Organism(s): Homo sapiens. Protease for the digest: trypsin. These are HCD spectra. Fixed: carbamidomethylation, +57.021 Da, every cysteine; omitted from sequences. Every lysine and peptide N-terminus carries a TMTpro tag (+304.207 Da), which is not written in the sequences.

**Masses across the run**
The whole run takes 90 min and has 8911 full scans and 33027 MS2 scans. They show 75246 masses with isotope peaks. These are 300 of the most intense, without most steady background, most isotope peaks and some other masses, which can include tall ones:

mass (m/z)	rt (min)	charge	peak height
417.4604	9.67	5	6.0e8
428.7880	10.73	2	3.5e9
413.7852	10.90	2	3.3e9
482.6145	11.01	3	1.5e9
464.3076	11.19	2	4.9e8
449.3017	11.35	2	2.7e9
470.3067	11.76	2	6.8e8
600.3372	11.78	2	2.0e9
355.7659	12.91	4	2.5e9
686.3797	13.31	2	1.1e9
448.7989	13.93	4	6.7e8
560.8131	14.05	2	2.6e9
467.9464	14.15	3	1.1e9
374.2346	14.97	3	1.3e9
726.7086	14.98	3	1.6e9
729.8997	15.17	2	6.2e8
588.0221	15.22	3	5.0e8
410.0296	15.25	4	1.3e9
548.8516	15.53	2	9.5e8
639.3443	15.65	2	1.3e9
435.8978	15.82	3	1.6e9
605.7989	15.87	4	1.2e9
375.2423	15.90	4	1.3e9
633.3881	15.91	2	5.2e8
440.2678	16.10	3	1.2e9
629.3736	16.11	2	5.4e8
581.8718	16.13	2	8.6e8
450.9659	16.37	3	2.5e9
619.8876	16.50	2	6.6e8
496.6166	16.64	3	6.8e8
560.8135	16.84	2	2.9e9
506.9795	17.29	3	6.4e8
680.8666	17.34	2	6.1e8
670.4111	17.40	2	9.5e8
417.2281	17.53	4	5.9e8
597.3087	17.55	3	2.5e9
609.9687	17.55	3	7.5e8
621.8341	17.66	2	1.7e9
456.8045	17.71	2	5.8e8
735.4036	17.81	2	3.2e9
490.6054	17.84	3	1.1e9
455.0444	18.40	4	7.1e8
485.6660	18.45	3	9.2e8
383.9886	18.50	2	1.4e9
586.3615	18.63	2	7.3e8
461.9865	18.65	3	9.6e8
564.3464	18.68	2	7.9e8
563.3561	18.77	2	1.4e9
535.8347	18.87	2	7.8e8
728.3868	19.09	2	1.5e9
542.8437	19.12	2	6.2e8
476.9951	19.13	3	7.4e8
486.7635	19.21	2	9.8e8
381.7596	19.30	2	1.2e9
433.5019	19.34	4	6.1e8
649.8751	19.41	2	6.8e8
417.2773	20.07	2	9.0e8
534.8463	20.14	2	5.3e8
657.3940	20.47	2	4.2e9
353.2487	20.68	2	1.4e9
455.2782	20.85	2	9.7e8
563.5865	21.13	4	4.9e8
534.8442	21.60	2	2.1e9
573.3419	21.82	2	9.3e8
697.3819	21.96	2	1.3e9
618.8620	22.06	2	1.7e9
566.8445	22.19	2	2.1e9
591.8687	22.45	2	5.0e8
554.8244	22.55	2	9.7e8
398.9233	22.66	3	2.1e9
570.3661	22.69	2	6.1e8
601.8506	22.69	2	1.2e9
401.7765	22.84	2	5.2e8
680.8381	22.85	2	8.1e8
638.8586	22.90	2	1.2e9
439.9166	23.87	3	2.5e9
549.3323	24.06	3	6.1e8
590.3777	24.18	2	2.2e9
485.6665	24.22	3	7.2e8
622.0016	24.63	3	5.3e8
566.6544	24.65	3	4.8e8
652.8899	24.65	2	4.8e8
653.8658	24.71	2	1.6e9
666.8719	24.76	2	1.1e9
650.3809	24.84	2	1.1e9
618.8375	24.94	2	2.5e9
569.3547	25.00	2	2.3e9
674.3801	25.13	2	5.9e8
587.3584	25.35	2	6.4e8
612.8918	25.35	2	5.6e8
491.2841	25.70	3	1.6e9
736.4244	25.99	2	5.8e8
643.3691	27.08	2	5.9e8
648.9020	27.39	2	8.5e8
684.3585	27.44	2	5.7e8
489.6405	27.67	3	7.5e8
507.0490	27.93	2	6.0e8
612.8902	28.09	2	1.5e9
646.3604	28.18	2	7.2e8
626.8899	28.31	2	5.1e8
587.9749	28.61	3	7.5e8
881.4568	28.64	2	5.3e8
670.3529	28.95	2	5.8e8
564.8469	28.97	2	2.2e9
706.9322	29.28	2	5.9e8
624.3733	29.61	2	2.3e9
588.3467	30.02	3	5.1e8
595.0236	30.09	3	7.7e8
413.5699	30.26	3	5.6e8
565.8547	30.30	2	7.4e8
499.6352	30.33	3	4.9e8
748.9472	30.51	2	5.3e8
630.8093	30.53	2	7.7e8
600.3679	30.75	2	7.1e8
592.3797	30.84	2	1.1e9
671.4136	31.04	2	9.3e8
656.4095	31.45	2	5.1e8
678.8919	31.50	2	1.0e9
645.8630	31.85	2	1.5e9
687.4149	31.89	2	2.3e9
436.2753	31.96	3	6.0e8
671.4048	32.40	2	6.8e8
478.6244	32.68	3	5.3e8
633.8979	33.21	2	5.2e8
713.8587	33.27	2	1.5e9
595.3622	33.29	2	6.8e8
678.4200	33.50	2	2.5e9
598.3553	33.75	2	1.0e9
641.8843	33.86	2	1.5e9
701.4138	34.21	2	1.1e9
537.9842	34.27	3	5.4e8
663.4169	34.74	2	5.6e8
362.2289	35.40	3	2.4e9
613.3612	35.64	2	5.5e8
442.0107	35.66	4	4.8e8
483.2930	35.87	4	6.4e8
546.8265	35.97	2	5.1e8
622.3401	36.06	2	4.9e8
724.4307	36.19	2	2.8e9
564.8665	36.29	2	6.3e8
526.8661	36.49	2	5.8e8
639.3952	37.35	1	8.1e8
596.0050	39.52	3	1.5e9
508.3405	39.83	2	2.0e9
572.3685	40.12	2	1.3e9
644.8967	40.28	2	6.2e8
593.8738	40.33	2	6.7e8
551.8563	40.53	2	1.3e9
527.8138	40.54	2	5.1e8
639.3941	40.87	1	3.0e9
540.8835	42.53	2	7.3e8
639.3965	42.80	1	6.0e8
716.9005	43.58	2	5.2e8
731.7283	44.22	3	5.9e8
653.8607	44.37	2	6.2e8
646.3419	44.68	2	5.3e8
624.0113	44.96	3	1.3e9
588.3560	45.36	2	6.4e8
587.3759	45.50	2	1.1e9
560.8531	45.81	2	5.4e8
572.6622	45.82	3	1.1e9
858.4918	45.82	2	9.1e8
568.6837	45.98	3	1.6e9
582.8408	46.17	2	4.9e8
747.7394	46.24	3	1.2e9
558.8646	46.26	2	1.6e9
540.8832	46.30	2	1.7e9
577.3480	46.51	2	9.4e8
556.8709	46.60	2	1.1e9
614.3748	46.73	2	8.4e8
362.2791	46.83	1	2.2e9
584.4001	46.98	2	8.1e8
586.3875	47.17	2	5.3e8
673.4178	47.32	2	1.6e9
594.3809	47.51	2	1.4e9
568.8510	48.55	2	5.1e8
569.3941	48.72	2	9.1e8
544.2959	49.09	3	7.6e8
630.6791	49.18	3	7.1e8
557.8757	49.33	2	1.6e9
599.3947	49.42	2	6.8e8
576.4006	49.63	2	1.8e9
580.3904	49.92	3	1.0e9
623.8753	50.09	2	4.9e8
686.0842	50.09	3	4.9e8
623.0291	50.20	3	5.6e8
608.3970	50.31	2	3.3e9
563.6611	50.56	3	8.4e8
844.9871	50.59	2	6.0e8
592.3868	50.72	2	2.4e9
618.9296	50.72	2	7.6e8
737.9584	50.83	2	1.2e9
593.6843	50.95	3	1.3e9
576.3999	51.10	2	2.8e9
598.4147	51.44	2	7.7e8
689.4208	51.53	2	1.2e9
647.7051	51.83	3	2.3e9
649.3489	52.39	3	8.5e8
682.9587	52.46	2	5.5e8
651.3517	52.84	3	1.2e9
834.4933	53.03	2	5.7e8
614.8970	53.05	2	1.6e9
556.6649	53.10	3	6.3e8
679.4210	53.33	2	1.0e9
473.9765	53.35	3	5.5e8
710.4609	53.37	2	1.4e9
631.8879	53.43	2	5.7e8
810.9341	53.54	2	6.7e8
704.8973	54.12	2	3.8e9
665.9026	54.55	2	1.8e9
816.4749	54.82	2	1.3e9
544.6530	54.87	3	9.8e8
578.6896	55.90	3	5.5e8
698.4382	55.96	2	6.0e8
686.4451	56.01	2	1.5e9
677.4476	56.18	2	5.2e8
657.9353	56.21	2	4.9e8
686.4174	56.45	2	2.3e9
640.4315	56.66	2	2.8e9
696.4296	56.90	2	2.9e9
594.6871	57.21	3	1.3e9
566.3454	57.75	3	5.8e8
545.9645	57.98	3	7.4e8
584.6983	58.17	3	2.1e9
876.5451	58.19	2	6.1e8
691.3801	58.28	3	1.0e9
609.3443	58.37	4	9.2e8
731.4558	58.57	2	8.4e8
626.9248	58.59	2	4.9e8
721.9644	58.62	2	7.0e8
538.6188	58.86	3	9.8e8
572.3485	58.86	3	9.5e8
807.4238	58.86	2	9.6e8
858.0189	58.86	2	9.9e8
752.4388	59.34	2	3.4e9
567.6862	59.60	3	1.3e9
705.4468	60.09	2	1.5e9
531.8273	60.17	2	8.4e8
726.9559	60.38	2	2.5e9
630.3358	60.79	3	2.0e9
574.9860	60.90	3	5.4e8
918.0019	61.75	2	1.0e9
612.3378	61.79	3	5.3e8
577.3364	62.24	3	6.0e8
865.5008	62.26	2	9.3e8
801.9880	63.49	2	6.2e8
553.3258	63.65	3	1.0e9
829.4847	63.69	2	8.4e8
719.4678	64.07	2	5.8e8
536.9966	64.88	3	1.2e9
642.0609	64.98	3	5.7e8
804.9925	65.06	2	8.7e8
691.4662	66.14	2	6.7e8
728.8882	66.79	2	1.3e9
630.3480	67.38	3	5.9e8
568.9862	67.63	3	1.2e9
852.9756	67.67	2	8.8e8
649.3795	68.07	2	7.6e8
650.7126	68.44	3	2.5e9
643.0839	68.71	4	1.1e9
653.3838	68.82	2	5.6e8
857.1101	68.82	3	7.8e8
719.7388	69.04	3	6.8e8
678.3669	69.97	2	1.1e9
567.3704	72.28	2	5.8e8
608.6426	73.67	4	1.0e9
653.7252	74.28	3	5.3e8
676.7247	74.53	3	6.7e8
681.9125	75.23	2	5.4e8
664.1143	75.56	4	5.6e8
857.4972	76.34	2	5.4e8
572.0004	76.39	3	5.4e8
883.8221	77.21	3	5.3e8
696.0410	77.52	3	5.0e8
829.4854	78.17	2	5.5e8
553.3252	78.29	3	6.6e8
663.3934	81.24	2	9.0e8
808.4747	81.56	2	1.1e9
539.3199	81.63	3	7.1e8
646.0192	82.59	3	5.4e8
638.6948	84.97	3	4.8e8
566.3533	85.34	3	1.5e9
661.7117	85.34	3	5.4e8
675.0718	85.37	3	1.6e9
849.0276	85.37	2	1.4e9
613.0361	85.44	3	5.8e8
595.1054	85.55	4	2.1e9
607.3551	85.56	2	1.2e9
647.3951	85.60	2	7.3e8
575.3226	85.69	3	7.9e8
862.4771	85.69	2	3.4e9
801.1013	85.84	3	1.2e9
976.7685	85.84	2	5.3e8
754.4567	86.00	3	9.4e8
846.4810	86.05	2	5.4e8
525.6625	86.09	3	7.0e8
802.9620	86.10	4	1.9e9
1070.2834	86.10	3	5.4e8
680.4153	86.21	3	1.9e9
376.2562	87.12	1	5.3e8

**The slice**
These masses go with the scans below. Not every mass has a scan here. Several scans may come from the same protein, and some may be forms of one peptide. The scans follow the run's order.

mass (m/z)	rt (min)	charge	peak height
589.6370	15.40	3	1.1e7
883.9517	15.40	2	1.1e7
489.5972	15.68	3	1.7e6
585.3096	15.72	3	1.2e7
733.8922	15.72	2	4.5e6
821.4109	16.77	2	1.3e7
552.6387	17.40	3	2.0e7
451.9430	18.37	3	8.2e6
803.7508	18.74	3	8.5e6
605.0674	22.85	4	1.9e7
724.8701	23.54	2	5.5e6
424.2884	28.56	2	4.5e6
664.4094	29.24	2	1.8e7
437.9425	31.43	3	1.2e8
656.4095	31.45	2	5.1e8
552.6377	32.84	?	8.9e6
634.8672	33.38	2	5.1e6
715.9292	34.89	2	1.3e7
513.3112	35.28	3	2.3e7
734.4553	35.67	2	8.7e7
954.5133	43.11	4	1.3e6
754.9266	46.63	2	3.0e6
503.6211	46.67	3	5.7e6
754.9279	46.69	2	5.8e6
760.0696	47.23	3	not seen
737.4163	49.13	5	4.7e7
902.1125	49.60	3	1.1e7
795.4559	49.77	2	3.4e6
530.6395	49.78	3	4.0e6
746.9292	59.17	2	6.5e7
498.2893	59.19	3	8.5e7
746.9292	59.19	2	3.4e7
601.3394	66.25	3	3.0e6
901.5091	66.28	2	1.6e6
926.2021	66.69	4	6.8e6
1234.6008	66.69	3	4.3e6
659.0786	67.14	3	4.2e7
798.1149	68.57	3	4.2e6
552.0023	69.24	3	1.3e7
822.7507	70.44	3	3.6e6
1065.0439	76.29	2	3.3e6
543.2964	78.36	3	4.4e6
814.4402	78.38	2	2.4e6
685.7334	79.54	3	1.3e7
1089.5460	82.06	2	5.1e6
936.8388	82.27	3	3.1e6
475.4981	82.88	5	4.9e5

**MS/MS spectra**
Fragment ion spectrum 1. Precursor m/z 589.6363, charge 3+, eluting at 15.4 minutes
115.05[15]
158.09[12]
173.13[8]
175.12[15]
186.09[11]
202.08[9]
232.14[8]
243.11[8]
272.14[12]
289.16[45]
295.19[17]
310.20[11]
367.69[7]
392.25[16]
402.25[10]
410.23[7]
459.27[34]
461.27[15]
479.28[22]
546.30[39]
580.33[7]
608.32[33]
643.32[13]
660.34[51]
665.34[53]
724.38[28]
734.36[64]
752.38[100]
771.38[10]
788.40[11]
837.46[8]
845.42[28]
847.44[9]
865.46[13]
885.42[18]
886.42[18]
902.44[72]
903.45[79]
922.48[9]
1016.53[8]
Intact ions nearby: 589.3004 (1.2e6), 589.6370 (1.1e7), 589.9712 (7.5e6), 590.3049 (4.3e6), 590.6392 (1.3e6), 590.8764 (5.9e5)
Fragment matches:
y1	175.12
y2	232.14
y3	289.16
y4	402.25
y5	459.27
y6	546.30
y7	660.34
y8	788.40
y9	845.42
y10	902.44
b1	392.25
b2	479.28
b3	608.32
b4	665.34
b5	752.38
b6	865.46
b7	922.48
y1-17	158.09
y3-17	272.14
y7-17	643.32
y8-17	771.38
y10-17	885.42
b2-18	461.27
b5-18	734.36
a3	580.33
a5	724.38
a6	837.46
internal GG	115.05
internal GQ	186.09
internal NS	202.08
internal QN	243.11
y10-17 M+1	886.42
y10 M+1	903.45
Proposed peptide: SSEGSLGGQNSGIGGR
Probability: 0.99
Protein: LIM domain-containing protein 1 (LIMD1, Q9UGP4)

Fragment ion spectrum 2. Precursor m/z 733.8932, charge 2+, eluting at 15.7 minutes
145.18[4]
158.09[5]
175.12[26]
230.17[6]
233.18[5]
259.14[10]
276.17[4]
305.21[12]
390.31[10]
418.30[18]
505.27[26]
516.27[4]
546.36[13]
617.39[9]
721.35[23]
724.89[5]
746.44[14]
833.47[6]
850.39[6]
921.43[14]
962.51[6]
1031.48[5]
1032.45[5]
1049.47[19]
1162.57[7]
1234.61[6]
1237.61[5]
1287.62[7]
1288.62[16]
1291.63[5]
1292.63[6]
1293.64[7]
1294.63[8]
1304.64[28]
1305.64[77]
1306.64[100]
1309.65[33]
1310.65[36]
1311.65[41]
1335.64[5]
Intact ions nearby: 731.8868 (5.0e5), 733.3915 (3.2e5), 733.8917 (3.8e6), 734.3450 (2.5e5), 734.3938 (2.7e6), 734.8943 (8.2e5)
Fragment matches:
y1	175.12
y2	276.17
y5	505.27
y7	721.35
y8	850.39
y9	921.43
y10	1049.47
b1	418.30
b2	546.36
b3	617.39
b4	746.44
b5	833.47
b6	962.51
y1-17	158.09
y2-17	259.14
y10-18	1031.48
y10-17	1032.45
a1	390.31
p-18^2	724.89
cleaved tag	305.21
Proposed peptide: LQAESESAATR
Probability: 0.99
Protein: Signal-induced proliferation-associated protein 1 (SIPA1, Q96FS4)

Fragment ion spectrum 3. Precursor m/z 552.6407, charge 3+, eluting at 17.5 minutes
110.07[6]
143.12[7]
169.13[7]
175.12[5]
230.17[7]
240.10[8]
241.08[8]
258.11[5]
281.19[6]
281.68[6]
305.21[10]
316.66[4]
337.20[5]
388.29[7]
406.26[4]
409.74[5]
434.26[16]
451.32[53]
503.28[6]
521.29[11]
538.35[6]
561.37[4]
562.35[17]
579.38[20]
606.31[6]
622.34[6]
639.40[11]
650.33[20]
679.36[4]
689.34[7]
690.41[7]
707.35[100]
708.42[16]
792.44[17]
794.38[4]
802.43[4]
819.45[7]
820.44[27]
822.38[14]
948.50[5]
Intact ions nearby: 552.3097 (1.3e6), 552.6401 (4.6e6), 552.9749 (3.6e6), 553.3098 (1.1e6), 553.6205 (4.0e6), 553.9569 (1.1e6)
Fragment matches:
y1	451.32
y2	579.38
y3	708.42
b1	434.26
b2	521.29
b3	650.33
b4	707.35
b5	820.44
b6	948.50
y2-18	561.37
y2-17	562.35
y2-17^2	281.68
y3-18	690.41
y4-17	819.45
y4-18^2	409.74
b2-18	503.28
b4-18	689.34
b5-18	802.43
a1	406.26
a3	622.34
a4	679.36
a5	792.44
internal QE-18	240.10
internal QE	258.11
cleaved tag	305.21
Proposed peptide: ESEGLQEQK
Probability: 0.99
Protein: Testis-expressed protein 10 (TEX10, Q9NXF1)

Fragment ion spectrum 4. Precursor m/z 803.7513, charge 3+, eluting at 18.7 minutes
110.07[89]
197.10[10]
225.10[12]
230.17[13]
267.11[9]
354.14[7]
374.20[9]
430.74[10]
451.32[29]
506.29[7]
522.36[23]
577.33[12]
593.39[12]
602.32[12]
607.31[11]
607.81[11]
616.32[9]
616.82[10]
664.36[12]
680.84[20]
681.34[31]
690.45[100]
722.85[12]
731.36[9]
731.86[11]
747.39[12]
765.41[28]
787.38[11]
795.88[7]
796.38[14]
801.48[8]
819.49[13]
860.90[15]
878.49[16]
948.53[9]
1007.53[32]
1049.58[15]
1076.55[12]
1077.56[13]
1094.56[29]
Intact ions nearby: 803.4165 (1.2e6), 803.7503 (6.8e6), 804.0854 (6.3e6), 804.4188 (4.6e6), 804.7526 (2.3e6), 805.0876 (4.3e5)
Fragment matches:
y1	451.32
y2	522.36
y3	593.39
y4	690.45
y5	819.49
y6	948.53
y7	1049.58
b2	506.29
b3	577.33
b4	664.36
b5	765.41
b6	878.49
b7	1007.53
b8	1094.56
b9^2	616.32
b10^2	680.84
b11^2	731.36
b12^2	795.88
y5-18	801.48
b5-18	747.39
b8-18	1076.55
b9-18^2	607.31
internal SH-28	197.10
internal SH	225.10
internal HE	267.11
internal ESH	354.14
Imm-H	110.07
b9-18^2 M+1	607.81
b9^2 M+1	616.82
b10^2 M+1	681.34
b11^2 M+1	731.86
b8-18 M+1	1077.56
Proposed peptide: SNASTLESHETEEPAAK
Probability: 0.99
Protein: tRNA (adenine(58)-N(1))-methyltransferase non-catalytic subunit TRM6 (TRMT6, Q9UJA5)

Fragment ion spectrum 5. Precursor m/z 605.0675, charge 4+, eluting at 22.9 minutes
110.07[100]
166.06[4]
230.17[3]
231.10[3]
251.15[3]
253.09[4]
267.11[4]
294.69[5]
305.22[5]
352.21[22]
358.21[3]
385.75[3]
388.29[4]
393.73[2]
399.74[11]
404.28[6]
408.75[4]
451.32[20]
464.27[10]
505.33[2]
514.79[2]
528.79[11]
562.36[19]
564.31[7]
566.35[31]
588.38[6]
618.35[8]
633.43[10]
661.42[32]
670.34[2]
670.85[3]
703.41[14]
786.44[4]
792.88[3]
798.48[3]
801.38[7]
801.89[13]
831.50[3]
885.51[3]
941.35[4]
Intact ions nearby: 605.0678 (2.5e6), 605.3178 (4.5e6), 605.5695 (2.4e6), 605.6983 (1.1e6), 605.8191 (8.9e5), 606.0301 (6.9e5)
Fragment matches:
y1	451.32
y2	566.35
y3	703.41
y3^2	352.21
y4^2	408.75
b1	404.28
b2	505.33
b3	562.36
b4	661.42
b5	798.48
b5^2	399.74
b6^2	464.27
b7^2	528.79
b8^2	564.31
b12^2	801.38
y11-17^2	801.89
b10-18^2	670.34
a4	633.43
internal TE	231.10
internal IH	251.15
internal HD	253.09
internal HE	267.11
Imm-H	110.07
cleaved tag	305.22
b10-18^2 M+1	670.85
Proposed peptide: VTGVHEEATEEDIHDK
Probability: 0.99
Protein: RNA-binding protein 8A (RBM8A, Q9Y5S9)

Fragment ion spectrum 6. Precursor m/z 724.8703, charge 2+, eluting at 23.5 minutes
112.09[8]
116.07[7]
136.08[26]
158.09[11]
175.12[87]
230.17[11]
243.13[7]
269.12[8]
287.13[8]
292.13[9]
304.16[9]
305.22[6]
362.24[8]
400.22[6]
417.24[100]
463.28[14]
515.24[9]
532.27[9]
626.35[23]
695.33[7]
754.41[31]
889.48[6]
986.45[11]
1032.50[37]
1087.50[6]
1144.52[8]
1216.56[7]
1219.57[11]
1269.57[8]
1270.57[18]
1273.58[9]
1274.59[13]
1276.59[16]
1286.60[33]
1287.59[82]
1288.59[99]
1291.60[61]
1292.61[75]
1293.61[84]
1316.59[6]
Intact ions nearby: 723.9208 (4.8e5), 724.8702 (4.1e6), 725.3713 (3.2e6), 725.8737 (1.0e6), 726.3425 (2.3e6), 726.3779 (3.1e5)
Fragment matches:
y1	175.12
y2	304.16
y3	417.24
y4	532.27
y5	695.33
y7	986.45
y8	1087.50
b1	362.24
b2	463.28
b3	626.35
b4	754.41
b6	1032.50
y1-17	158.09
y2-17	287.13
y3-17	400.22
y4-17	515.24
internal LE	243.13
internal YQ	292.13
Imm-R-17	112.09
Imm-Y	136.08
cleaved tag	305.22
Proposed peptide: GTYQYDLER
Probability: 0.99
Protein: A-kinase anchor protein 13 (AKAP13, Q12802)

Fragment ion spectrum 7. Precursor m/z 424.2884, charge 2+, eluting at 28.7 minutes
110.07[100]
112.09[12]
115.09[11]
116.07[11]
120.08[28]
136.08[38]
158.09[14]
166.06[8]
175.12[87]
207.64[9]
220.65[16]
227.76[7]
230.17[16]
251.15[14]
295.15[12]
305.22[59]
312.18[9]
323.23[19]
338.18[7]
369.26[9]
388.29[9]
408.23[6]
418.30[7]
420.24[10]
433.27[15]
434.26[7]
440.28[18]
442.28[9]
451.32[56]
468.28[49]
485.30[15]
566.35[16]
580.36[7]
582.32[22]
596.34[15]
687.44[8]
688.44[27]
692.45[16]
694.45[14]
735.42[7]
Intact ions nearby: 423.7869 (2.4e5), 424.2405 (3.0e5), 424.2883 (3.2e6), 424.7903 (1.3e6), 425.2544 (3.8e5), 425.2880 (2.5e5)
Fragment matches: no assignments
Proposed peptide: not identified

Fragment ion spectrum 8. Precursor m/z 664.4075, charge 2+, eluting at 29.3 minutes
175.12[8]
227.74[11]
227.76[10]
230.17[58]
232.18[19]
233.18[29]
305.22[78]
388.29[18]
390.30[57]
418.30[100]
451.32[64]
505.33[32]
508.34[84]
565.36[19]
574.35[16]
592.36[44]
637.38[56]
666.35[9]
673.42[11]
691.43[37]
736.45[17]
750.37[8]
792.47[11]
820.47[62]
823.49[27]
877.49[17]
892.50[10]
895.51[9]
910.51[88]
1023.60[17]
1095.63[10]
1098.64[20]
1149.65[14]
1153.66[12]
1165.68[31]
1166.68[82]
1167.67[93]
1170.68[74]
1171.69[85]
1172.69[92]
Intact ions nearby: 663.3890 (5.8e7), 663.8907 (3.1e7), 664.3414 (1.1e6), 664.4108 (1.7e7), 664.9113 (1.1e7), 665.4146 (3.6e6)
Fragment matches:
y1	451.32
y2	508.34
y3	637.38
y4	736.45
y5	823.49
y6	910.51
b1	418.30
b2	505.33
b3	592.36
b4	691.43
b5	820.47
b6	877.49
y6-18	892.50
b3-18	574.35
b4-18	673.42
a1	390.30
a5	792.47
cleaved tag	305.22
Proposed peptide: ISSVEGK
Probability: 0.99
Protein: Protein O-mannosyl-transferase TMTC3 (TMTC3, Q6ZXV5)

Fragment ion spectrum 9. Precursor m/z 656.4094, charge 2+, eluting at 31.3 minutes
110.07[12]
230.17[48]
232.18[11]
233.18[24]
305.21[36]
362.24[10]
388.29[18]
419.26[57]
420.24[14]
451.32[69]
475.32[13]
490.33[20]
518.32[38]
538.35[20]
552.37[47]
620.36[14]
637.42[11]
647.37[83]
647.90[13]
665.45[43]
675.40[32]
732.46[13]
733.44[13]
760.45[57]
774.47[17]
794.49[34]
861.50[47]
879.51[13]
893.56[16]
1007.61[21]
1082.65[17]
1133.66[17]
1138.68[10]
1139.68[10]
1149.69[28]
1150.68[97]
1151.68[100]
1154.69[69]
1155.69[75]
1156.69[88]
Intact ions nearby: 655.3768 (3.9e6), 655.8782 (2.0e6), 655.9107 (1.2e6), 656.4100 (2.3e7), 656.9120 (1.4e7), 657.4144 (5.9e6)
Fragment matches:
y1	451.32
y2	538.35
y3	637.42
y5^2	419.26
b1	362.24
b2	475.32
b4	675.40
b5	774.47
b6	861.50
p-17^2	647.90
cleaved tag	305.21
Proposed peptide: GLAEVSK
Probability: 0.98
Protein: Retinoid-inducible serine carboxypeptidase (SCPEP1, Q9HB40)

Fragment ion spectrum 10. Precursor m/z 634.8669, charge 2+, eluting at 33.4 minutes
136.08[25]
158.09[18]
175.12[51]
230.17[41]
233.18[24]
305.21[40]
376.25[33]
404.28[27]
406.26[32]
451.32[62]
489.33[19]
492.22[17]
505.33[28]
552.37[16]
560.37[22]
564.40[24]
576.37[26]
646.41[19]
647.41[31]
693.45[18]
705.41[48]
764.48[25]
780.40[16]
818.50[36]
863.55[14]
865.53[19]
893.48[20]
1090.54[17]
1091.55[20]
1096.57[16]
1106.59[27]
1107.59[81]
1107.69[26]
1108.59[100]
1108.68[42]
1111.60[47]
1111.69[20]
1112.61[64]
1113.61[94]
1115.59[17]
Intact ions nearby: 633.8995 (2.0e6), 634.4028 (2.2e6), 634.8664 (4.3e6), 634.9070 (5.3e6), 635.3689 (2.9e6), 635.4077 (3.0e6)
Fragment matches:
y1	175.12
y7	780.40
y8	893.48
b1	376.25
b2	489.33
b3	560.37
b4	647.41
y1-17	158.09
y4-17	492.22
Imm-Y	136.08
cleaved tag	305.21
Proposed peptide: AIASLNGYR
Probability: 0.99
Protein: ELAV-like protein 1 (ELAVL1, Q15717) (or a close relative)

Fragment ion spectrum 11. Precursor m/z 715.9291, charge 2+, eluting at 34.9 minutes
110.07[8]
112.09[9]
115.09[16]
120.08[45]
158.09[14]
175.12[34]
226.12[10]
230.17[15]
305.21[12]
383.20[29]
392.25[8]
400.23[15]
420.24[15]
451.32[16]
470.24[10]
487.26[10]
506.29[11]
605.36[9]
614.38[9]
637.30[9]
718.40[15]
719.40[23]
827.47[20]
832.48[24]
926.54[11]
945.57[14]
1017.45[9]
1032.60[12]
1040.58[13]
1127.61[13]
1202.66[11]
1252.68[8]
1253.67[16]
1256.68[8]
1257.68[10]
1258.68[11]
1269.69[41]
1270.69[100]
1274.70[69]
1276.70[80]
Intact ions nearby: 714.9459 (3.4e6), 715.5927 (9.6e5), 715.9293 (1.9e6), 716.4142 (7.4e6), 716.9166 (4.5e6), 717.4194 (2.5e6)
Fragment matches:
y1	451.32
y2	614.38
b1	420.24
b4	718.40
a1	392.25
cleaved tag	305.21
Proposed peptide: DIGQVYK
Probability: 0.40
Alternative assignments: DLLNGYK (0.20)
The evidence is split between these peptides.
Protein: L-aminoadipate-semialdehyde dehydrogenase-phosphopantetheinyl transferase (AASDHPPT, Q9NRN7), if the peptide is right

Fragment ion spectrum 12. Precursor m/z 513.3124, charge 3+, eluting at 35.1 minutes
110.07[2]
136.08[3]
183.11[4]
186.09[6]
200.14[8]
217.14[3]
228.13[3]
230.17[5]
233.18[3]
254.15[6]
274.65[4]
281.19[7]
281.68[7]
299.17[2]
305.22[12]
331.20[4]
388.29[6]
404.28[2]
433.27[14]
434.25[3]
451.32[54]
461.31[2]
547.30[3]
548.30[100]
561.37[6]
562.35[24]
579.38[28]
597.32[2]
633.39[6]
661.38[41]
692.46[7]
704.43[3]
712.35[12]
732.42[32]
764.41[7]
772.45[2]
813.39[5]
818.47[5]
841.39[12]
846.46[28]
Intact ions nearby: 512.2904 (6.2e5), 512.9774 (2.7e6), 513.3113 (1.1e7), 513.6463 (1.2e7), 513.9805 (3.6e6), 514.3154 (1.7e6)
Fragment matches:
y1	451.32
y2	579.38
y3	692.46
b1	433.27
b2	548.30
b3	661.38
b4	732.42
b5	846.46
y2-18	561.37
y2-17	562.35
y2-17^2	281.68
a3	633.39
a4	704.43
a5	818.47
internal AN	186.09
internal NL-28	200.14
internal NL	228.13
internal LAN	299.17
cleaved tag	305.22
Proposed peptide: QDLANLQK
Probability: 0.99
Protein: A-kinase anchor protein 13 (AKAP13, Q12802)

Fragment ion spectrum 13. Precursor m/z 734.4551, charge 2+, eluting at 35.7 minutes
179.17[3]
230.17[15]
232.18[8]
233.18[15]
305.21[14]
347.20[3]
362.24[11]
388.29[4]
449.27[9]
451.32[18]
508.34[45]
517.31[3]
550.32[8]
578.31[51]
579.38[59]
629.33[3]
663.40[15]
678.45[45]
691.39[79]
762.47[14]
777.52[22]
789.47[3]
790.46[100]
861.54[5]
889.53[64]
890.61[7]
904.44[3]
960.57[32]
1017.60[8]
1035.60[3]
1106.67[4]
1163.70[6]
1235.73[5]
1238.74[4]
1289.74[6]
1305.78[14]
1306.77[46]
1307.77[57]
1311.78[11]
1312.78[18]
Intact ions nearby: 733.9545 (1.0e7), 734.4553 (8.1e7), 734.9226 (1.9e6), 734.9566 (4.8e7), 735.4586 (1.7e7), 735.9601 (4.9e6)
Fragment matches:
y1	451.32
y2	508.34
y3	579.38
y4	678.45
y5	777.52
y6	890.61
y8	1106.67
b1	362.24
b2	449.27
b3	578.31
b4	691.39
b5	790.46
b6	889.53
b7	960.57
a3	550.32
a4	663.40
a5	762.47
a6	861.54
cleaved tag	305.21
Proposed peptide: GSELVVAGK
Probability: 0.80
Alternative assignments: GSEIVVAGK (0.20)
Leucine and isoleucine cannot be told apart here.
Protein: Inter-alpha-trypsin inhibitor heavy chain H4 (ITIH4, Q3T052, Bos taurus), a common contaminant

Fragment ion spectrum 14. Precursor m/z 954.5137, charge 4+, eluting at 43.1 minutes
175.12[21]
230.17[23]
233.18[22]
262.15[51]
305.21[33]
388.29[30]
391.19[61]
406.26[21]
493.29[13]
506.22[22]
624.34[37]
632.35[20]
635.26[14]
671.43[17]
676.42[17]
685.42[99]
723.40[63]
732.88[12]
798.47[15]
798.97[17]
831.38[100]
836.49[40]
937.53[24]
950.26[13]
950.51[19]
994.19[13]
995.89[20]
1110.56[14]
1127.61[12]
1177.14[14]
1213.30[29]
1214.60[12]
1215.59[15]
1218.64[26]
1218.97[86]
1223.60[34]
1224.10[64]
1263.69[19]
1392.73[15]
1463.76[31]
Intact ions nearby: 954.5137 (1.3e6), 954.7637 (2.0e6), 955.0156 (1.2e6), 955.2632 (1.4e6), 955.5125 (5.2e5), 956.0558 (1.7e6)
Fragment matches:
y1	175.12
y2	262.15
y3	391.19
y4	506.22
y5	635.26
y7	831.38
y8	1263.69
y8^2	632.35
y9	1392.73
y10	1463.76
y17^2	1110.56
y19^2	1223.60
b1	406.26
b2	493.29
b3	624.34
b4	723.40
b5	836.49
b6	937.53
b7^2	685.42
b9^2	798.47
y19-18^2	1214.60
b7-18^2	676.42
p-17^4	950.26
cleaved tag	305.21
b9^2 M+1	798.97
p-17^4 M+1	950.51
y19^2 M+1	1224.10
Proposed peptide: TSMVITKPEGQEQSQVAEKPVEDESR
Probability: 0.99
Protein: Inter-alpha-trypsin inhibitor heavy chain H4 (ITIH4, Q3T052, Bos taurus), a common contaminant

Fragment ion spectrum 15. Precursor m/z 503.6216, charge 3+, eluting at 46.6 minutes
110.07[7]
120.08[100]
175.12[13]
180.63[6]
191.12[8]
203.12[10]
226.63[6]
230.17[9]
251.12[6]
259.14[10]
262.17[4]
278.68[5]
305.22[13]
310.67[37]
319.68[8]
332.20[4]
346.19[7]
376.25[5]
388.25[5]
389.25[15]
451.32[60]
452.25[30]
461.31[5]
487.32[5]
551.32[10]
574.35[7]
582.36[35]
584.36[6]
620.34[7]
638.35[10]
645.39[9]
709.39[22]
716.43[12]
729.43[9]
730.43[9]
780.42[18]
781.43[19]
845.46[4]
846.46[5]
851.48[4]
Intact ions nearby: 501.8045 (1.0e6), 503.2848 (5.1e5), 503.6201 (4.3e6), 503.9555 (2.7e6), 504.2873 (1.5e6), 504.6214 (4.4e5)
Fragment matches:
y1	451.32
y2	582.36
y3	729.43
b1	452.25
b2	551.32
b3	638.35
b4	709.39
b5	780.42
b2-64	487.32
b3-64	574.35
b3-18	620.34
b4-64	645.39
b5-64	716.43
Imm-F	120.08
cleaved tag	305.22
Proposed peptide: M[+15.9949]VSAAFMK
Probability: 0.99
Protein: DNA replication licensing factor MCM3 (MCM3, P25205)

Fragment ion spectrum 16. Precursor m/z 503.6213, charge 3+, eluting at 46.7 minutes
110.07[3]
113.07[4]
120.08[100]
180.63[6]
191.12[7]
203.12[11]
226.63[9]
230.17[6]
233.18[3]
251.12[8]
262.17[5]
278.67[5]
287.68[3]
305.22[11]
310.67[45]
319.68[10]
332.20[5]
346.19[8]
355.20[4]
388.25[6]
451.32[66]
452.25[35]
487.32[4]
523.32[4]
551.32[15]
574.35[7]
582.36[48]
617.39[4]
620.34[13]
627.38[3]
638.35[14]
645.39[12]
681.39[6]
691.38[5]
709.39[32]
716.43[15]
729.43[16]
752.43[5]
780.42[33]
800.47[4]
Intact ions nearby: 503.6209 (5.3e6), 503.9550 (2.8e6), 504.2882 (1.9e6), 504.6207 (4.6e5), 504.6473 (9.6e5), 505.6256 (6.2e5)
The same precursor as scan 15 and at about the same time. Recurring here: scan 15's b1, b2, b3, b4, b5, y1, y2 and y3.
Fragment matches:
y1	451.32
y2	582.36
y3	729.43
y4	800.47
b1	452.25
b2	551.32
b3	638.35
b4	709.39
b5	780.42
b2-64	487.32
b3-64	574.35
b3-18	620.34
b4-64	645.39
b4-18	691.38
b5-64	716.43
a2	523.32
a4	681.39
a5	752.43
Imm-F	120.08
cleaved tag	305.22
Proposed peptide: M[+15.9949]VSAAFMK
Probability: 0.99
Protein: DNA replication licensing factor MCM3 (MCM3, P25205)

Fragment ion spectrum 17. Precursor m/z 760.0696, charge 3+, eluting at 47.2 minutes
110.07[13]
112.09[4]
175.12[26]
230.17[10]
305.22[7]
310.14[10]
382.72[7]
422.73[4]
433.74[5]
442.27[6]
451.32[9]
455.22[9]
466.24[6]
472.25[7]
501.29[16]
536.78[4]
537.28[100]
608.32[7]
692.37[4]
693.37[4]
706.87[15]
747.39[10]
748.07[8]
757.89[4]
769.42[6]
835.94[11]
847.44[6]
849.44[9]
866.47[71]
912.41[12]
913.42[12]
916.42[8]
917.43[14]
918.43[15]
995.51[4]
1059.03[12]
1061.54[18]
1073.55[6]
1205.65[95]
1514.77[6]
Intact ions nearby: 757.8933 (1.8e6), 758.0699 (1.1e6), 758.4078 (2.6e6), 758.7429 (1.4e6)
Fragment matches:
y1	175.12
y4	472.25
y7	769.42
y8	866.47
y8^2	433.74
y9	995.51
y11	1205.65
y14	1514.77
y14^2	757.89
y15^2	835.94
b3	608.32
b4^2	382.72
b7	1073.55
b7^2	537.28
b10^2	706.87
b13^2	847.44
y4-17	455.22
y8-17	849.44
b4-17	747.39
b5-17^2	422.73
internal PPD	310.14
internal DRPP	466.24
Imm-R-17	112.09
cleaved tag	305.22
Proposed peptide: TSDRPPDPLEPPSLPAER
Probability: 0.99
Protein: Mitochondrial antiviral-signaling protein (MAVS, Q7Z434)

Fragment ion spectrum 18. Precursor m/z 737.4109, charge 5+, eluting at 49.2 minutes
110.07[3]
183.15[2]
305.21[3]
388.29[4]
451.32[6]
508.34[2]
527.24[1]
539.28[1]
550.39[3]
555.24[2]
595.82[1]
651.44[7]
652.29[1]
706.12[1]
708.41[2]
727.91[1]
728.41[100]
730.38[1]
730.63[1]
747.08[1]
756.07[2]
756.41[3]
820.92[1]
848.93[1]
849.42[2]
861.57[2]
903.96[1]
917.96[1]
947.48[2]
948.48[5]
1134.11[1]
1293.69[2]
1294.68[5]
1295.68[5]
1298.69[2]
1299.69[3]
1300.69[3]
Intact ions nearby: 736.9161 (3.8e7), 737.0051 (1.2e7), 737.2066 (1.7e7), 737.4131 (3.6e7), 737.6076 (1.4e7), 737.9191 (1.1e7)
Fragment matches:
y1	451.32
y2	550.39
y3	651.44
y5	861.57
y11^2	708.41
b7^2	539.28
b8^2	595.82
b12^2	820.92
b13^2	849.42
b14^2	917.96
b15^2	1134.11
b15^3	756.41
b19-17^2	1294.68
internal PPGSSE	555.24
Imm-H	110.07
cleaved tag	305.21
Proposed peptide: RSEAEEAITSFN[+0.9840]GHKPPGSSEPITVK isolated at M+1
Probability: 0.55
Alternative assignments: RSEAEEAITSFNGHKPPGSSEPITVK isolated at M+2 (0.35)
Deamidation and a 13C precursor both add about 1 Da.
Protein: ELAV-like protein 1 (ELAVL1, Q15717)

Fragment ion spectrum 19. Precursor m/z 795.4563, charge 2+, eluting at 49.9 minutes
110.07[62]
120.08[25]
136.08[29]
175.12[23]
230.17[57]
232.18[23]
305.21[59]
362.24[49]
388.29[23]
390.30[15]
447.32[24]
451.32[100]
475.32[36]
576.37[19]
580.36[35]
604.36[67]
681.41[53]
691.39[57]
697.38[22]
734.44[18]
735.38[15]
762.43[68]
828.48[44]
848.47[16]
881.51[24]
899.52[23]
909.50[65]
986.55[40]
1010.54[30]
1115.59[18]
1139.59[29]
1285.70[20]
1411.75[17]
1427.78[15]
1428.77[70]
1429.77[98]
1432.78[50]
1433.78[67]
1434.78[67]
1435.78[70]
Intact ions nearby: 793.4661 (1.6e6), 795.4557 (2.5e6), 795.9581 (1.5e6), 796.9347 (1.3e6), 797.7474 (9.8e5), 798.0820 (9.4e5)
Fragment matches:
y1	451.32
y2	580.36
y3	681.41
y4	828.48
y5	899.52
y6	986.55
y7	1115.59
b1	362.24
b2	475.32
b3	604.36
b4	691.39
b5	762.43
b6	909.50
b7	1010.54
b8	1139.59
y5-18	881.51
a2	447.32
a3	576.37
a5	734.44
Imm-F	120.08
cleaved tag	305.21
Proposed peptide: GLESAFTEK
Probability: 0.99
Protein: A-kinase anchor protein 13 (AKAP13, Q12802)

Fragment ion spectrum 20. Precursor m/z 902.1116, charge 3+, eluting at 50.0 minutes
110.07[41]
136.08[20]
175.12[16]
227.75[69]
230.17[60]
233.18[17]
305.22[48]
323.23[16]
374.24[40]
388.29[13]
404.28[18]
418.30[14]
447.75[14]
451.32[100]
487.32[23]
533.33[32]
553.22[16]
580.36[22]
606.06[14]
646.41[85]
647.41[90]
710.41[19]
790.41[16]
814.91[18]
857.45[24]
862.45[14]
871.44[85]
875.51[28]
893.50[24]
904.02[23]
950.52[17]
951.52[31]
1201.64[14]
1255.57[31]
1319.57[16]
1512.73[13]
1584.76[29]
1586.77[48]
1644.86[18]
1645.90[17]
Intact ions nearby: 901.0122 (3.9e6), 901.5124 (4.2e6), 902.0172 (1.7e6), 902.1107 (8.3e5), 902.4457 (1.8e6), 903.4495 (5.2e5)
Fragment matches: no assignments
Proposed peptide: none found

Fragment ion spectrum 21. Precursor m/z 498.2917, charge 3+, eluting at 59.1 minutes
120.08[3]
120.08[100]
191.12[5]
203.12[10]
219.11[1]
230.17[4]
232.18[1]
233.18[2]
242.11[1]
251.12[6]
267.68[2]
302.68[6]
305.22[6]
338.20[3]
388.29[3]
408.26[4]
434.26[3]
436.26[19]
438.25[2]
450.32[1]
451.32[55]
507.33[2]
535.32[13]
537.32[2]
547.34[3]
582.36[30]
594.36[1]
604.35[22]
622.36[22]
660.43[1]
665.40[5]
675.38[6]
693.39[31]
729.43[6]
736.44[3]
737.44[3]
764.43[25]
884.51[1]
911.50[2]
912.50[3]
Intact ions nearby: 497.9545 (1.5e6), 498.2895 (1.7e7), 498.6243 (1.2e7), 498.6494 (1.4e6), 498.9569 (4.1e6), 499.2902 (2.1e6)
Against scan 16, the neutral mass is about 15.99 Da lighter. The peaks in common include scan 16's y1, y2 and y3. Moved by the same mass: that scan's b1 to 436.26, b2 to 535.32, b3 to 622.36, b4 to 693.39, b5 to 764.43.
Fragment matches:
y1	451.32
y2	582.36
y3	729.43
b1	436.26
b2	535.32
b3	622.36
b4	693.39
b5	764.43
b6	911.50
b3-18	604.35
b4-18	675.38
a1	408.26
a2	507.33
a3	594.36
a4	665.40
a5	736.44
internal AF-28	191.12
internal AF	219.11
Imm-F	120.08
cleaved tag	305.22
Proposed peptide: MVSAAFMK
Probability: 0.90
Protein: DNA replication licensing factor MCM3 (MCM3, P25205)

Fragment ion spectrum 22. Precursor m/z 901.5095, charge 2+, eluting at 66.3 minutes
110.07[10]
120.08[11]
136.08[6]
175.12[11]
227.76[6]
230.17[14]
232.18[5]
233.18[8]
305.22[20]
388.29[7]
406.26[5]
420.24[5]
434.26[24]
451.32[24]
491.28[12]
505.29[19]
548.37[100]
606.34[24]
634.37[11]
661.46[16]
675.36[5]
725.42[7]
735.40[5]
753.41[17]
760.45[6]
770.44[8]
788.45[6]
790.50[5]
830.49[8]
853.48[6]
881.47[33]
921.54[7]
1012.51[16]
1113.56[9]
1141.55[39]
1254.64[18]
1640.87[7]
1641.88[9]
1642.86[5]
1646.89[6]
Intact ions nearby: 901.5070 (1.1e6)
Fragment matches:
y1	451.32
y2	548.37
y3	661.46
y4	790.50
y5	921.54
b1	434.26
b2	505.29
b3	606.34
b4	753.41
b5	881.47
b6	1012.51
b7	1141.55
b8	1254.64
b4-18	735.40
a1	406.26
a4	725.42
a5	853.48
a7	1113.56
Imm-F	120.08
cleaved tag	305.22
Proposed peptide: EATFQMELPK
Probability: 0.90
Protein: Inter-alpha-trypsin inhibitor heavy chain H4 (ITIH4, Q3T052, Bos taurus), a common contaminant

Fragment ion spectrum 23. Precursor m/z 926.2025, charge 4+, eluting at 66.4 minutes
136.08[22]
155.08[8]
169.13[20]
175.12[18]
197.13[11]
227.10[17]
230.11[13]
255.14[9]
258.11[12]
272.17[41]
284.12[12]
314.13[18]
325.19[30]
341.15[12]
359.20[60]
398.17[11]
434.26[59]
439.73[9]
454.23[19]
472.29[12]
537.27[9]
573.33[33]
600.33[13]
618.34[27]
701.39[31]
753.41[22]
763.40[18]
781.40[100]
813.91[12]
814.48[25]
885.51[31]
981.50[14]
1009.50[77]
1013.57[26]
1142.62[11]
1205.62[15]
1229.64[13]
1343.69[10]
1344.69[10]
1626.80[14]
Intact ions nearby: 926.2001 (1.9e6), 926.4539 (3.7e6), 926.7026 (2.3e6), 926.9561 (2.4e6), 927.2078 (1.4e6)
Fragment matches:
y1	175.12
y2	272.17
y3	359.20
y4	472.29
y5	573.33
y6	701.39
y7	814.48
y8	885.51
y9	1013.57
y10	1142.62
y11	1229.64
y12	1343.69
y15	1626.80
y15^2	813.91
b1	434.26
b3	618.34
b4	781.40
b6	1009.50
b8	1205.62
y2-17	255.14
b3-18	600.33
b4-18	763.40
a4	753.41
a6	981.50
internal PG	155.08
internal PV-28	169.13
internal PV	197.13
internal PE	227.10
internal TQ	230.11
internal QE	258.11
internal PGE	284.12
internal PES	314.13
internal PVQ	325.19
internal PGEN	398.17
internal PVQE	454.23
Imm-Y	136.08
y12 M+1	1344.69
Proposed peptide: EPSYPMPVQETQAPESPGENSEQALQTLSPR
Probability: 0.99
Protein: Mitochondrial antiviral-signaling protein (MAVS, Q7Z434)

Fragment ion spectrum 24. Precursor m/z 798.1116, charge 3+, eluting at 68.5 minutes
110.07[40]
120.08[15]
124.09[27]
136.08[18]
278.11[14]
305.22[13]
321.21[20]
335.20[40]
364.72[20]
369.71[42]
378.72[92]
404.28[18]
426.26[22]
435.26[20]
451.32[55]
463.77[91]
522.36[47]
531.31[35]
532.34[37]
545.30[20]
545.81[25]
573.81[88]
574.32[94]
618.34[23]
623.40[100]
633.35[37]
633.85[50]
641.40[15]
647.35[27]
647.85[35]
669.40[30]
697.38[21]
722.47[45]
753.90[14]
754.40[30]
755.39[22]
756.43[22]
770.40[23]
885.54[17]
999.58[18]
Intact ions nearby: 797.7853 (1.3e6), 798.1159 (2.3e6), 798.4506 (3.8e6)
Fragment matches:
y1	451.32
y2	522.36
y3	623.40
y4	722.47
y5	885.54
y6	999.58
b1	404.28
b3	532.34
b4	669.40
b4^2	335.20
b5	756.43
b5^2	378.72
b6^2	435.26
b7^2	463.77
b8^2	545.30
b9^2	573.81
b10^2	647.35
b12^2	753.90
b5-18^2	369.71
b6-18^2	426.26
a4	641.40
internal NY	278.11
Imm-H	110.07
Imm-F	120.08
Imm-Y	136.08
cleaved tag	305.22
b8^2 M+1	545.81
b9^2 M+1	574.32
b10^2 M+1	647.85
b12^2 M+1	754.40
Proposed peptide: VAGHSLGYGFVNYVTAK isolated at M+1
Probability: 0.70
Protein: ELAV-like protein 1 (ELAVL1, Q15717), if the peptide is right

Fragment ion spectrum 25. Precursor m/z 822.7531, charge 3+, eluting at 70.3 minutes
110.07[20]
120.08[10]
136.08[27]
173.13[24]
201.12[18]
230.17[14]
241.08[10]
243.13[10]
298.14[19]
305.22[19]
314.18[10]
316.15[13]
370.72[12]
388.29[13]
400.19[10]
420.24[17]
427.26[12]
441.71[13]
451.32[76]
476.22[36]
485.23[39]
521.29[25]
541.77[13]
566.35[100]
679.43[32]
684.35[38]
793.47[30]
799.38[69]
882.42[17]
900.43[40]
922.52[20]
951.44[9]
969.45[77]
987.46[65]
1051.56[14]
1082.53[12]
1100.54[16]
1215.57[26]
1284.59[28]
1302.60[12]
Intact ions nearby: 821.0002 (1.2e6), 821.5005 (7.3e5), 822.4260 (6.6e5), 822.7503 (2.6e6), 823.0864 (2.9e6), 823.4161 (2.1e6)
Fragment matches:
y1	451.32
y2	566.35
y3	679.43
y4	793.47
y5	922.52
y6	1051.56
b1	420.24
b2	521.29
b3	684.35
b4	799.38
b5	900.43
b6	987.46
b7	1100.54
b8	1215.57
b9	1302.60
b5-18	882.42
b6-18	969.45
b7-18	1082.53
b9-18	1284.59
internal SI-28	173.13
internal SI	201.12
internal LE	243.13
internal SID-18	298.14
internal SID	316.15
Imm-Y	136.08
cleaved tag	305.22
Proposed peptide: DTYDTSIDSLEENLDK
Probability: 0.99
Protein: Isoform 3 of Ligand-dependent corepressor (LCOR, Q96JN0-3)

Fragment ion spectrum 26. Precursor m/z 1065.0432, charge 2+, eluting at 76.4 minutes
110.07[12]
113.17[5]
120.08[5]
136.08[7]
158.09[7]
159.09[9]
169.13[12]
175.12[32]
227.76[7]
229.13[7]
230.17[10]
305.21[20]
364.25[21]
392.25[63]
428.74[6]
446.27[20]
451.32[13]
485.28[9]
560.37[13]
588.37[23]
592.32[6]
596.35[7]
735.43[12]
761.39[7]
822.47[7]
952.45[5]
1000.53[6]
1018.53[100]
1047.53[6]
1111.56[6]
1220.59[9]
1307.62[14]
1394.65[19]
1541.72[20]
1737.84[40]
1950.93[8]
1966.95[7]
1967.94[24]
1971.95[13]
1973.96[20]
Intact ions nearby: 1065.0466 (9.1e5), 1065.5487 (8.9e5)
Fragment matches:
y1	175.12
y4	446.27
y6	761.39
y9	1018.53
y11	1220.59
y12	1307.62
y13	1394.65
y14	1541.72
y16	1737.84
b1	392.25
b3	588.37
b4	735.43
b5	822.47
b8	1111.56
y1-17	158.09
y2-17	229.13
y9-18	1000.53
a1	364.25
a3	560.37
Imm-F	120.08
Imm-W	159.09
cleaved tag	305.21
Proposed peptide: SPVFSSSDGSLWETVAR
Probability: 0.99
Protein: Integrator complex assembly factor BRAT1 (BRAT1, Q6PJG6)

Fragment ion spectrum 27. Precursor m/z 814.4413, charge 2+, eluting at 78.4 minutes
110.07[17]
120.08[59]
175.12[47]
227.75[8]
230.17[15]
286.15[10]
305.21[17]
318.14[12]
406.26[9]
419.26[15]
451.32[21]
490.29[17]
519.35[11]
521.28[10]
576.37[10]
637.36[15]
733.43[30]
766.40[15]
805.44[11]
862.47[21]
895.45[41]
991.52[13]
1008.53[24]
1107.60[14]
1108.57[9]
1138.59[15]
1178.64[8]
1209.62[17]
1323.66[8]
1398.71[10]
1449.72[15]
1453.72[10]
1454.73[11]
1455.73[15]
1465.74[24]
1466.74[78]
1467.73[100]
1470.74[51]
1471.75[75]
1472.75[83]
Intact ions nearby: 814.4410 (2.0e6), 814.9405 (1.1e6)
Fragment matches:
y1	175.12
y4	521.28
y6	733.43
y7	862.47
y8	991.52
y9	1138.59
y10	1209.62
b1	419.26
b2	490.29
b3	637.36
b4	766.40
b5	895.45
b6	1008.53
b7	1107.60
b8	1178.64
y2-17	286.15
p-18^2	805.44
Imm-F	120.08
cleaved tag	305.21
Proposed peptide: NAFEELVAFQR
Probability: 0.99
Protein: DNA replication licensing factor MCM3 (MCM3, P25205)

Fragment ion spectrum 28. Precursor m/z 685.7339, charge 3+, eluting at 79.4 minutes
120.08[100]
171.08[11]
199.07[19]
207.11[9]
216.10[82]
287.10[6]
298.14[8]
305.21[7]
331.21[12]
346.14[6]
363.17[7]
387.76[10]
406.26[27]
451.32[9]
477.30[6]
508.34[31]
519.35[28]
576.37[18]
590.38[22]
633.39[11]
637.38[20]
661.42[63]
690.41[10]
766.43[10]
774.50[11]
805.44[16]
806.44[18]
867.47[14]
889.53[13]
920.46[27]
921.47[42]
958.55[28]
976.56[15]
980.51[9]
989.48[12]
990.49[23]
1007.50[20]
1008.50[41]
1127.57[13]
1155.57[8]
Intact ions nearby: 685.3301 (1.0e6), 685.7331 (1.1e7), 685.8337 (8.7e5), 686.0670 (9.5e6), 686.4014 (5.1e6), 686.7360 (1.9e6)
Fragment matches:
y1	451.32
y2	508.34
y3	637.38
y4	766.43
y5	867.47
b2	477.30
b3	590.38
b4	661.42
b5	774.50
b6	889.53
b7	976.56
b7-18	958.55
cleaved tag	305.21
Proposed peptide: ATLALDSVLTEEGK
Probability: 0.98
Protein: A-kinase anchor protein 13 (AKAP13, Q12802)

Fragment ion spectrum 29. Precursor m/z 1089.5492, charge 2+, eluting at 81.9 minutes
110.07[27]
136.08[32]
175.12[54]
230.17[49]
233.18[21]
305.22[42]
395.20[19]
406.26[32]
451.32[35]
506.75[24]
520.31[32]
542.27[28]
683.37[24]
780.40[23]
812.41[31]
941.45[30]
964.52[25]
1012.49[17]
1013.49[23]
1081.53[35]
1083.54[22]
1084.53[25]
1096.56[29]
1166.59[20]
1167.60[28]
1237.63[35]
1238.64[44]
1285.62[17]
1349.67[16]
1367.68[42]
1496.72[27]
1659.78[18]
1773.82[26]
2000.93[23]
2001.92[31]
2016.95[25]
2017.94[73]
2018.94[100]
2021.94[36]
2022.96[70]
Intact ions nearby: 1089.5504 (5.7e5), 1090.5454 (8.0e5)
Against scan 10, the neutral mass is about 909.36 Da heavier. Recurring here: scan 10's y1 and y7. Moved by the same mass: that scan's b1 to 1285.62 (b9 here).
Fragment matches:
y1	175.12
y3	395.20
y7	780.40
y9	964.52
y11	1166.59
y12	1237.63
b1	406.26
b2	520.31
b3	683.37
b4	812.41
b5	941.45
b6	1012.49
b7	1083.54
b9	1285.62
y13-17	1349.67
Imm-Y	136.08
cleaved tag	305.22
b7 M+1	1084.53
y11 M+1	1167.60
y12 M+1	1238.64
Proposed peptide: TNYEEAAMAIASLNGYR
Probability: 0.99
Protein: ELAV-like protein 1 (ELAVL1, Q15717)

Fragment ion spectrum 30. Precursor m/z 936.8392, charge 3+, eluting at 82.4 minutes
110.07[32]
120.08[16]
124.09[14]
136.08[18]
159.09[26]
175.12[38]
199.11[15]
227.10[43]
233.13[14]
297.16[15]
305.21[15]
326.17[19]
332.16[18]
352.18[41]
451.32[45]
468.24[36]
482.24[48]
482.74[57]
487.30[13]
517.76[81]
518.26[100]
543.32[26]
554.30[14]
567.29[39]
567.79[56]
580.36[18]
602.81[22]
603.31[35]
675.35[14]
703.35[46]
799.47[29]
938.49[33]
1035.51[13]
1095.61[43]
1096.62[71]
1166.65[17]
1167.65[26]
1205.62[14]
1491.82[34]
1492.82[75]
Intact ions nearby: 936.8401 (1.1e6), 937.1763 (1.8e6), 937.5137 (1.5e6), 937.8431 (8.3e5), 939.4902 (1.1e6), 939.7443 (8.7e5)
Fragment matches:
y1	175.12
y7	799.47
y10	1095.61
y11	1166.65
y14	1491.82
b2	543.32
b3	703.35
b3^2	352.18
b5^2	482.24
b6^2	517.76
b7^2	567.29
b8^2	602.81
a3	675.35
internal PAQ	297.16
internal PEV	326.17
internal PYA	332.16
Imm-H	110.07
Imm-Y	136.08
cleaved tag	305.21
b5^2 M+1	482.74
b6^2 M+1	518.26
Proposed peptide: THCPYAVALPEVAPAQPLTEALR
Probability: 0.99
Protein: Integrator complex assembly factor BRAT1 (BRAT1, Q6PJG6)

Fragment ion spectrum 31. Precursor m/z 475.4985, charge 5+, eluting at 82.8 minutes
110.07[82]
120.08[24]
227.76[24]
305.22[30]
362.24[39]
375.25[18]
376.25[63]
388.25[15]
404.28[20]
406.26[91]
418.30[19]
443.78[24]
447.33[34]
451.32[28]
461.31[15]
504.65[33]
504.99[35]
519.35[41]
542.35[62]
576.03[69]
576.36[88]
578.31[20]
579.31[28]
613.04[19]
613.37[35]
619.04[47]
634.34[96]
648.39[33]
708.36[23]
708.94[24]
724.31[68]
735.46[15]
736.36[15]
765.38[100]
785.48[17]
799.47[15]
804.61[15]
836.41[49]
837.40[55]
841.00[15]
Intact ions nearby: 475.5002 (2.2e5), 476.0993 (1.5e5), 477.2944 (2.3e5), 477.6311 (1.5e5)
Fragment matches:
y4^2	375.25
y5^2	443.78
y11^3	504.65
y12^3	542.35
y13^3	576.03
y14^3	619.04
b1	406.26
b2	519.35
b3	648.39
b10^2	708.94
y9-17^2	613.37
b11-18^2	735.46
Imm-H	110.07
cleaved tag	305.22
y11^3 M+1	504.99
y13^3 M+1	576.36
Proposed peptide: TLETLIRLATAHAKAR
Probability: 0.85
Protein: DNA replication licensing factor MCM3 (MCM3, P25205)

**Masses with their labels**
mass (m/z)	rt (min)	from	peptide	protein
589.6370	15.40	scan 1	SSEGSLGGQNSGIGGR	LIMD1
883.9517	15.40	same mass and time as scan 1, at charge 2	SSEGSLGGQNSGIGGR	LIMD1
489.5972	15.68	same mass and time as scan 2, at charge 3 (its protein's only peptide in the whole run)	LQAESESAATR	SIPA1 (rests on one peptide)
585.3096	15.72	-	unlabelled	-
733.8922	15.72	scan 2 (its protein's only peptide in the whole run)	LQAESESAATR	SIPA1 (rests on one peptide)
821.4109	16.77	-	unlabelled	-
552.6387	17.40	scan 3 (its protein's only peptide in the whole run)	ESEGLQEQK	TEX10 (rests on one peptide)
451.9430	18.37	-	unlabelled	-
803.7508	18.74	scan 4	SNASTLESHETEEPAAK	TRMT6
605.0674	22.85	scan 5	VTGVHEEATEEDIHDK	RBM8A
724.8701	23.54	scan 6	GTYQYDLER	AKAP13
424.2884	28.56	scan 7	unlabelled	-
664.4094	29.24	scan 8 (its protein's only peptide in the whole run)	ISSVEGK	TMTC3 (rests on one peptide)
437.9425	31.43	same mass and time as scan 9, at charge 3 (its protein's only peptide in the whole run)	GLAEVSK	SCPEP1 (rests on one peptide)
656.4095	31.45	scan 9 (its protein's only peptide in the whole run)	GLAEVSK	SCPEP1 (rests on one peptide)
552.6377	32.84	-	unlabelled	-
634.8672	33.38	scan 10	AIASLNGYR	ELAVL1 (or a close relative)
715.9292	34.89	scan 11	DIGQVYK (only a guess)	AASDHPPT, if the peptide is right
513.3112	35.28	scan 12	QDLANLQK	AKAP13
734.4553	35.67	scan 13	GSELVVAGK (I or L uncertain)	ITIH4 of Bos taurus, a contaminant
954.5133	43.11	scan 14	TSMVITKPEGQEQSQVAEKPVEDESR	ITIH4 of Bos taurus, a contaminant
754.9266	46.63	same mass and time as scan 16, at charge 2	M[+15.9949]VSAAFMK	MCM3
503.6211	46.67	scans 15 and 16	M[+15.9949]VSAAFMK	MCM3
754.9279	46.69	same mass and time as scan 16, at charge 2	M[+15.9949]VSAAFMK	MCM3
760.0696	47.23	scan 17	TSDRPPDPLEPPSLPAER	MAVS
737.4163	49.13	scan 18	RSEAEEAITSFN[+0.9840]GHKPPGSSEPITVK isolated at M+1 (uncertain)	ELAVL1
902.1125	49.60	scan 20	unlabelled	-
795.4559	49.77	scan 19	GLESAFTEK	AKAP13
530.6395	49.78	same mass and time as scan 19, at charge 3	GLESAFTEK	AKAP13
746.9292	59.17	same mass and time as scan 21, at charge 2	MVSAAFMK	MCM3
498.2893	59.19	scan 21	MVSAAFMK	MCM3
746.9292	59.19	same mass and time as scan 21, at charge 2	MVSAAFMK	MCM3
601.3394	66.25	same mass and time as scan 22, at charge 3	EATFQMELPK	ITIH4 of Bos taurus, a contaminant
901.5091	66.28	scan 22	EATFQMELPK	ITIH4 of Bos taurus, a contaminant
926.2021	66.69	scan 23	EPSYPMPVQETQAPESPGENSEQALQTLSPR	MAVS
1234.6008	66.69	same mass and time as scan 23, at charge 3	EPSYPMPVQETQAPESPGENSEQALQTLSPR	MAVS
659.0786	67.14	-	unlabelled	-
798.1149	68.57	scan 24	VAGHSLGYGFVNYVTAK isolated at M+1 (uncertain)	ELAVL1, if the peptide is right
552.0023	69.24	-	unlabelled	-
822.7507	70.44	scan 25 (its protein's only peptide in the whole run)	DTYDTSIDSLEENLDK	LCOR (rests on one peptide)
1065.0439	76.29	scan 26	SPVFSSSDGSLWETVAR	BRAT1
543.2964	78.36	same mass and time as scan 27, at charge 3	NAFEELVAFQR	MCM3
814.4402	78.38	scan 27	NAFEELVAFQR	MCM3
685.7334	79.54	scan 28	ATLALDSVLTEEGK	AKAP13
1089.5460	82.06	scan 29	TNYEEAAMAIASLNGYR	ELAVL1
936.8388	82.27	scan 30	THCPYAVALPEVAPAQPLTEALR	BRAT1
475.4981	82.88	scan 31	TLETLIRLATAHAKAR	MCM3

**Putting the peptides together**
- Scans 6, 12, 19 and 28: 4 peptides of A-kinase anchor protein 13 (AKAP13, Q12802). These scans cover residues 900-913, 1291-1299, 2582-2589 and 2645-2653 of its 2813 residues.
- Scans 10, 18 and 29: 3 peptides of ELAV-like protein 1 (ELAVL1, Q15717). These scans cover residues 157-182 and 293-309 of its 326 residues. 1 of the peptides could also come from a close relative. Scan 24 may belong here too.
- Scans 13, 14 and 22: 3 peptides of Inter-alpha-trypsin inhibitor heavy chain H4 (ITIH4, Q3T052, Bos taurus), a common contaminant. These scans cover residues 67-76, 489-497 and 590-615 of its 916 residues.
- Scans 15, 16, 21, 27 and 31: 3 peptides of DNA replication licensing factor MCM3 (MCM3, P25205). These scans cover residues 68-78, 562-569 and 617-632 of its 808 residues.
- Scans 17 and 23: 2 peptides of Mitochondrial antiviral-signaling protein (MAVS, Q7Z434). These scans cover residues 99-116 and 137-167 of its 540 residues.
- Scans 26 and 30: 2 peptides of Integrator complex assembly factor BRAT1 (BRAT1, Q6PJG6). These scans cover residues 269-285 and 671-693 of its 821 residues.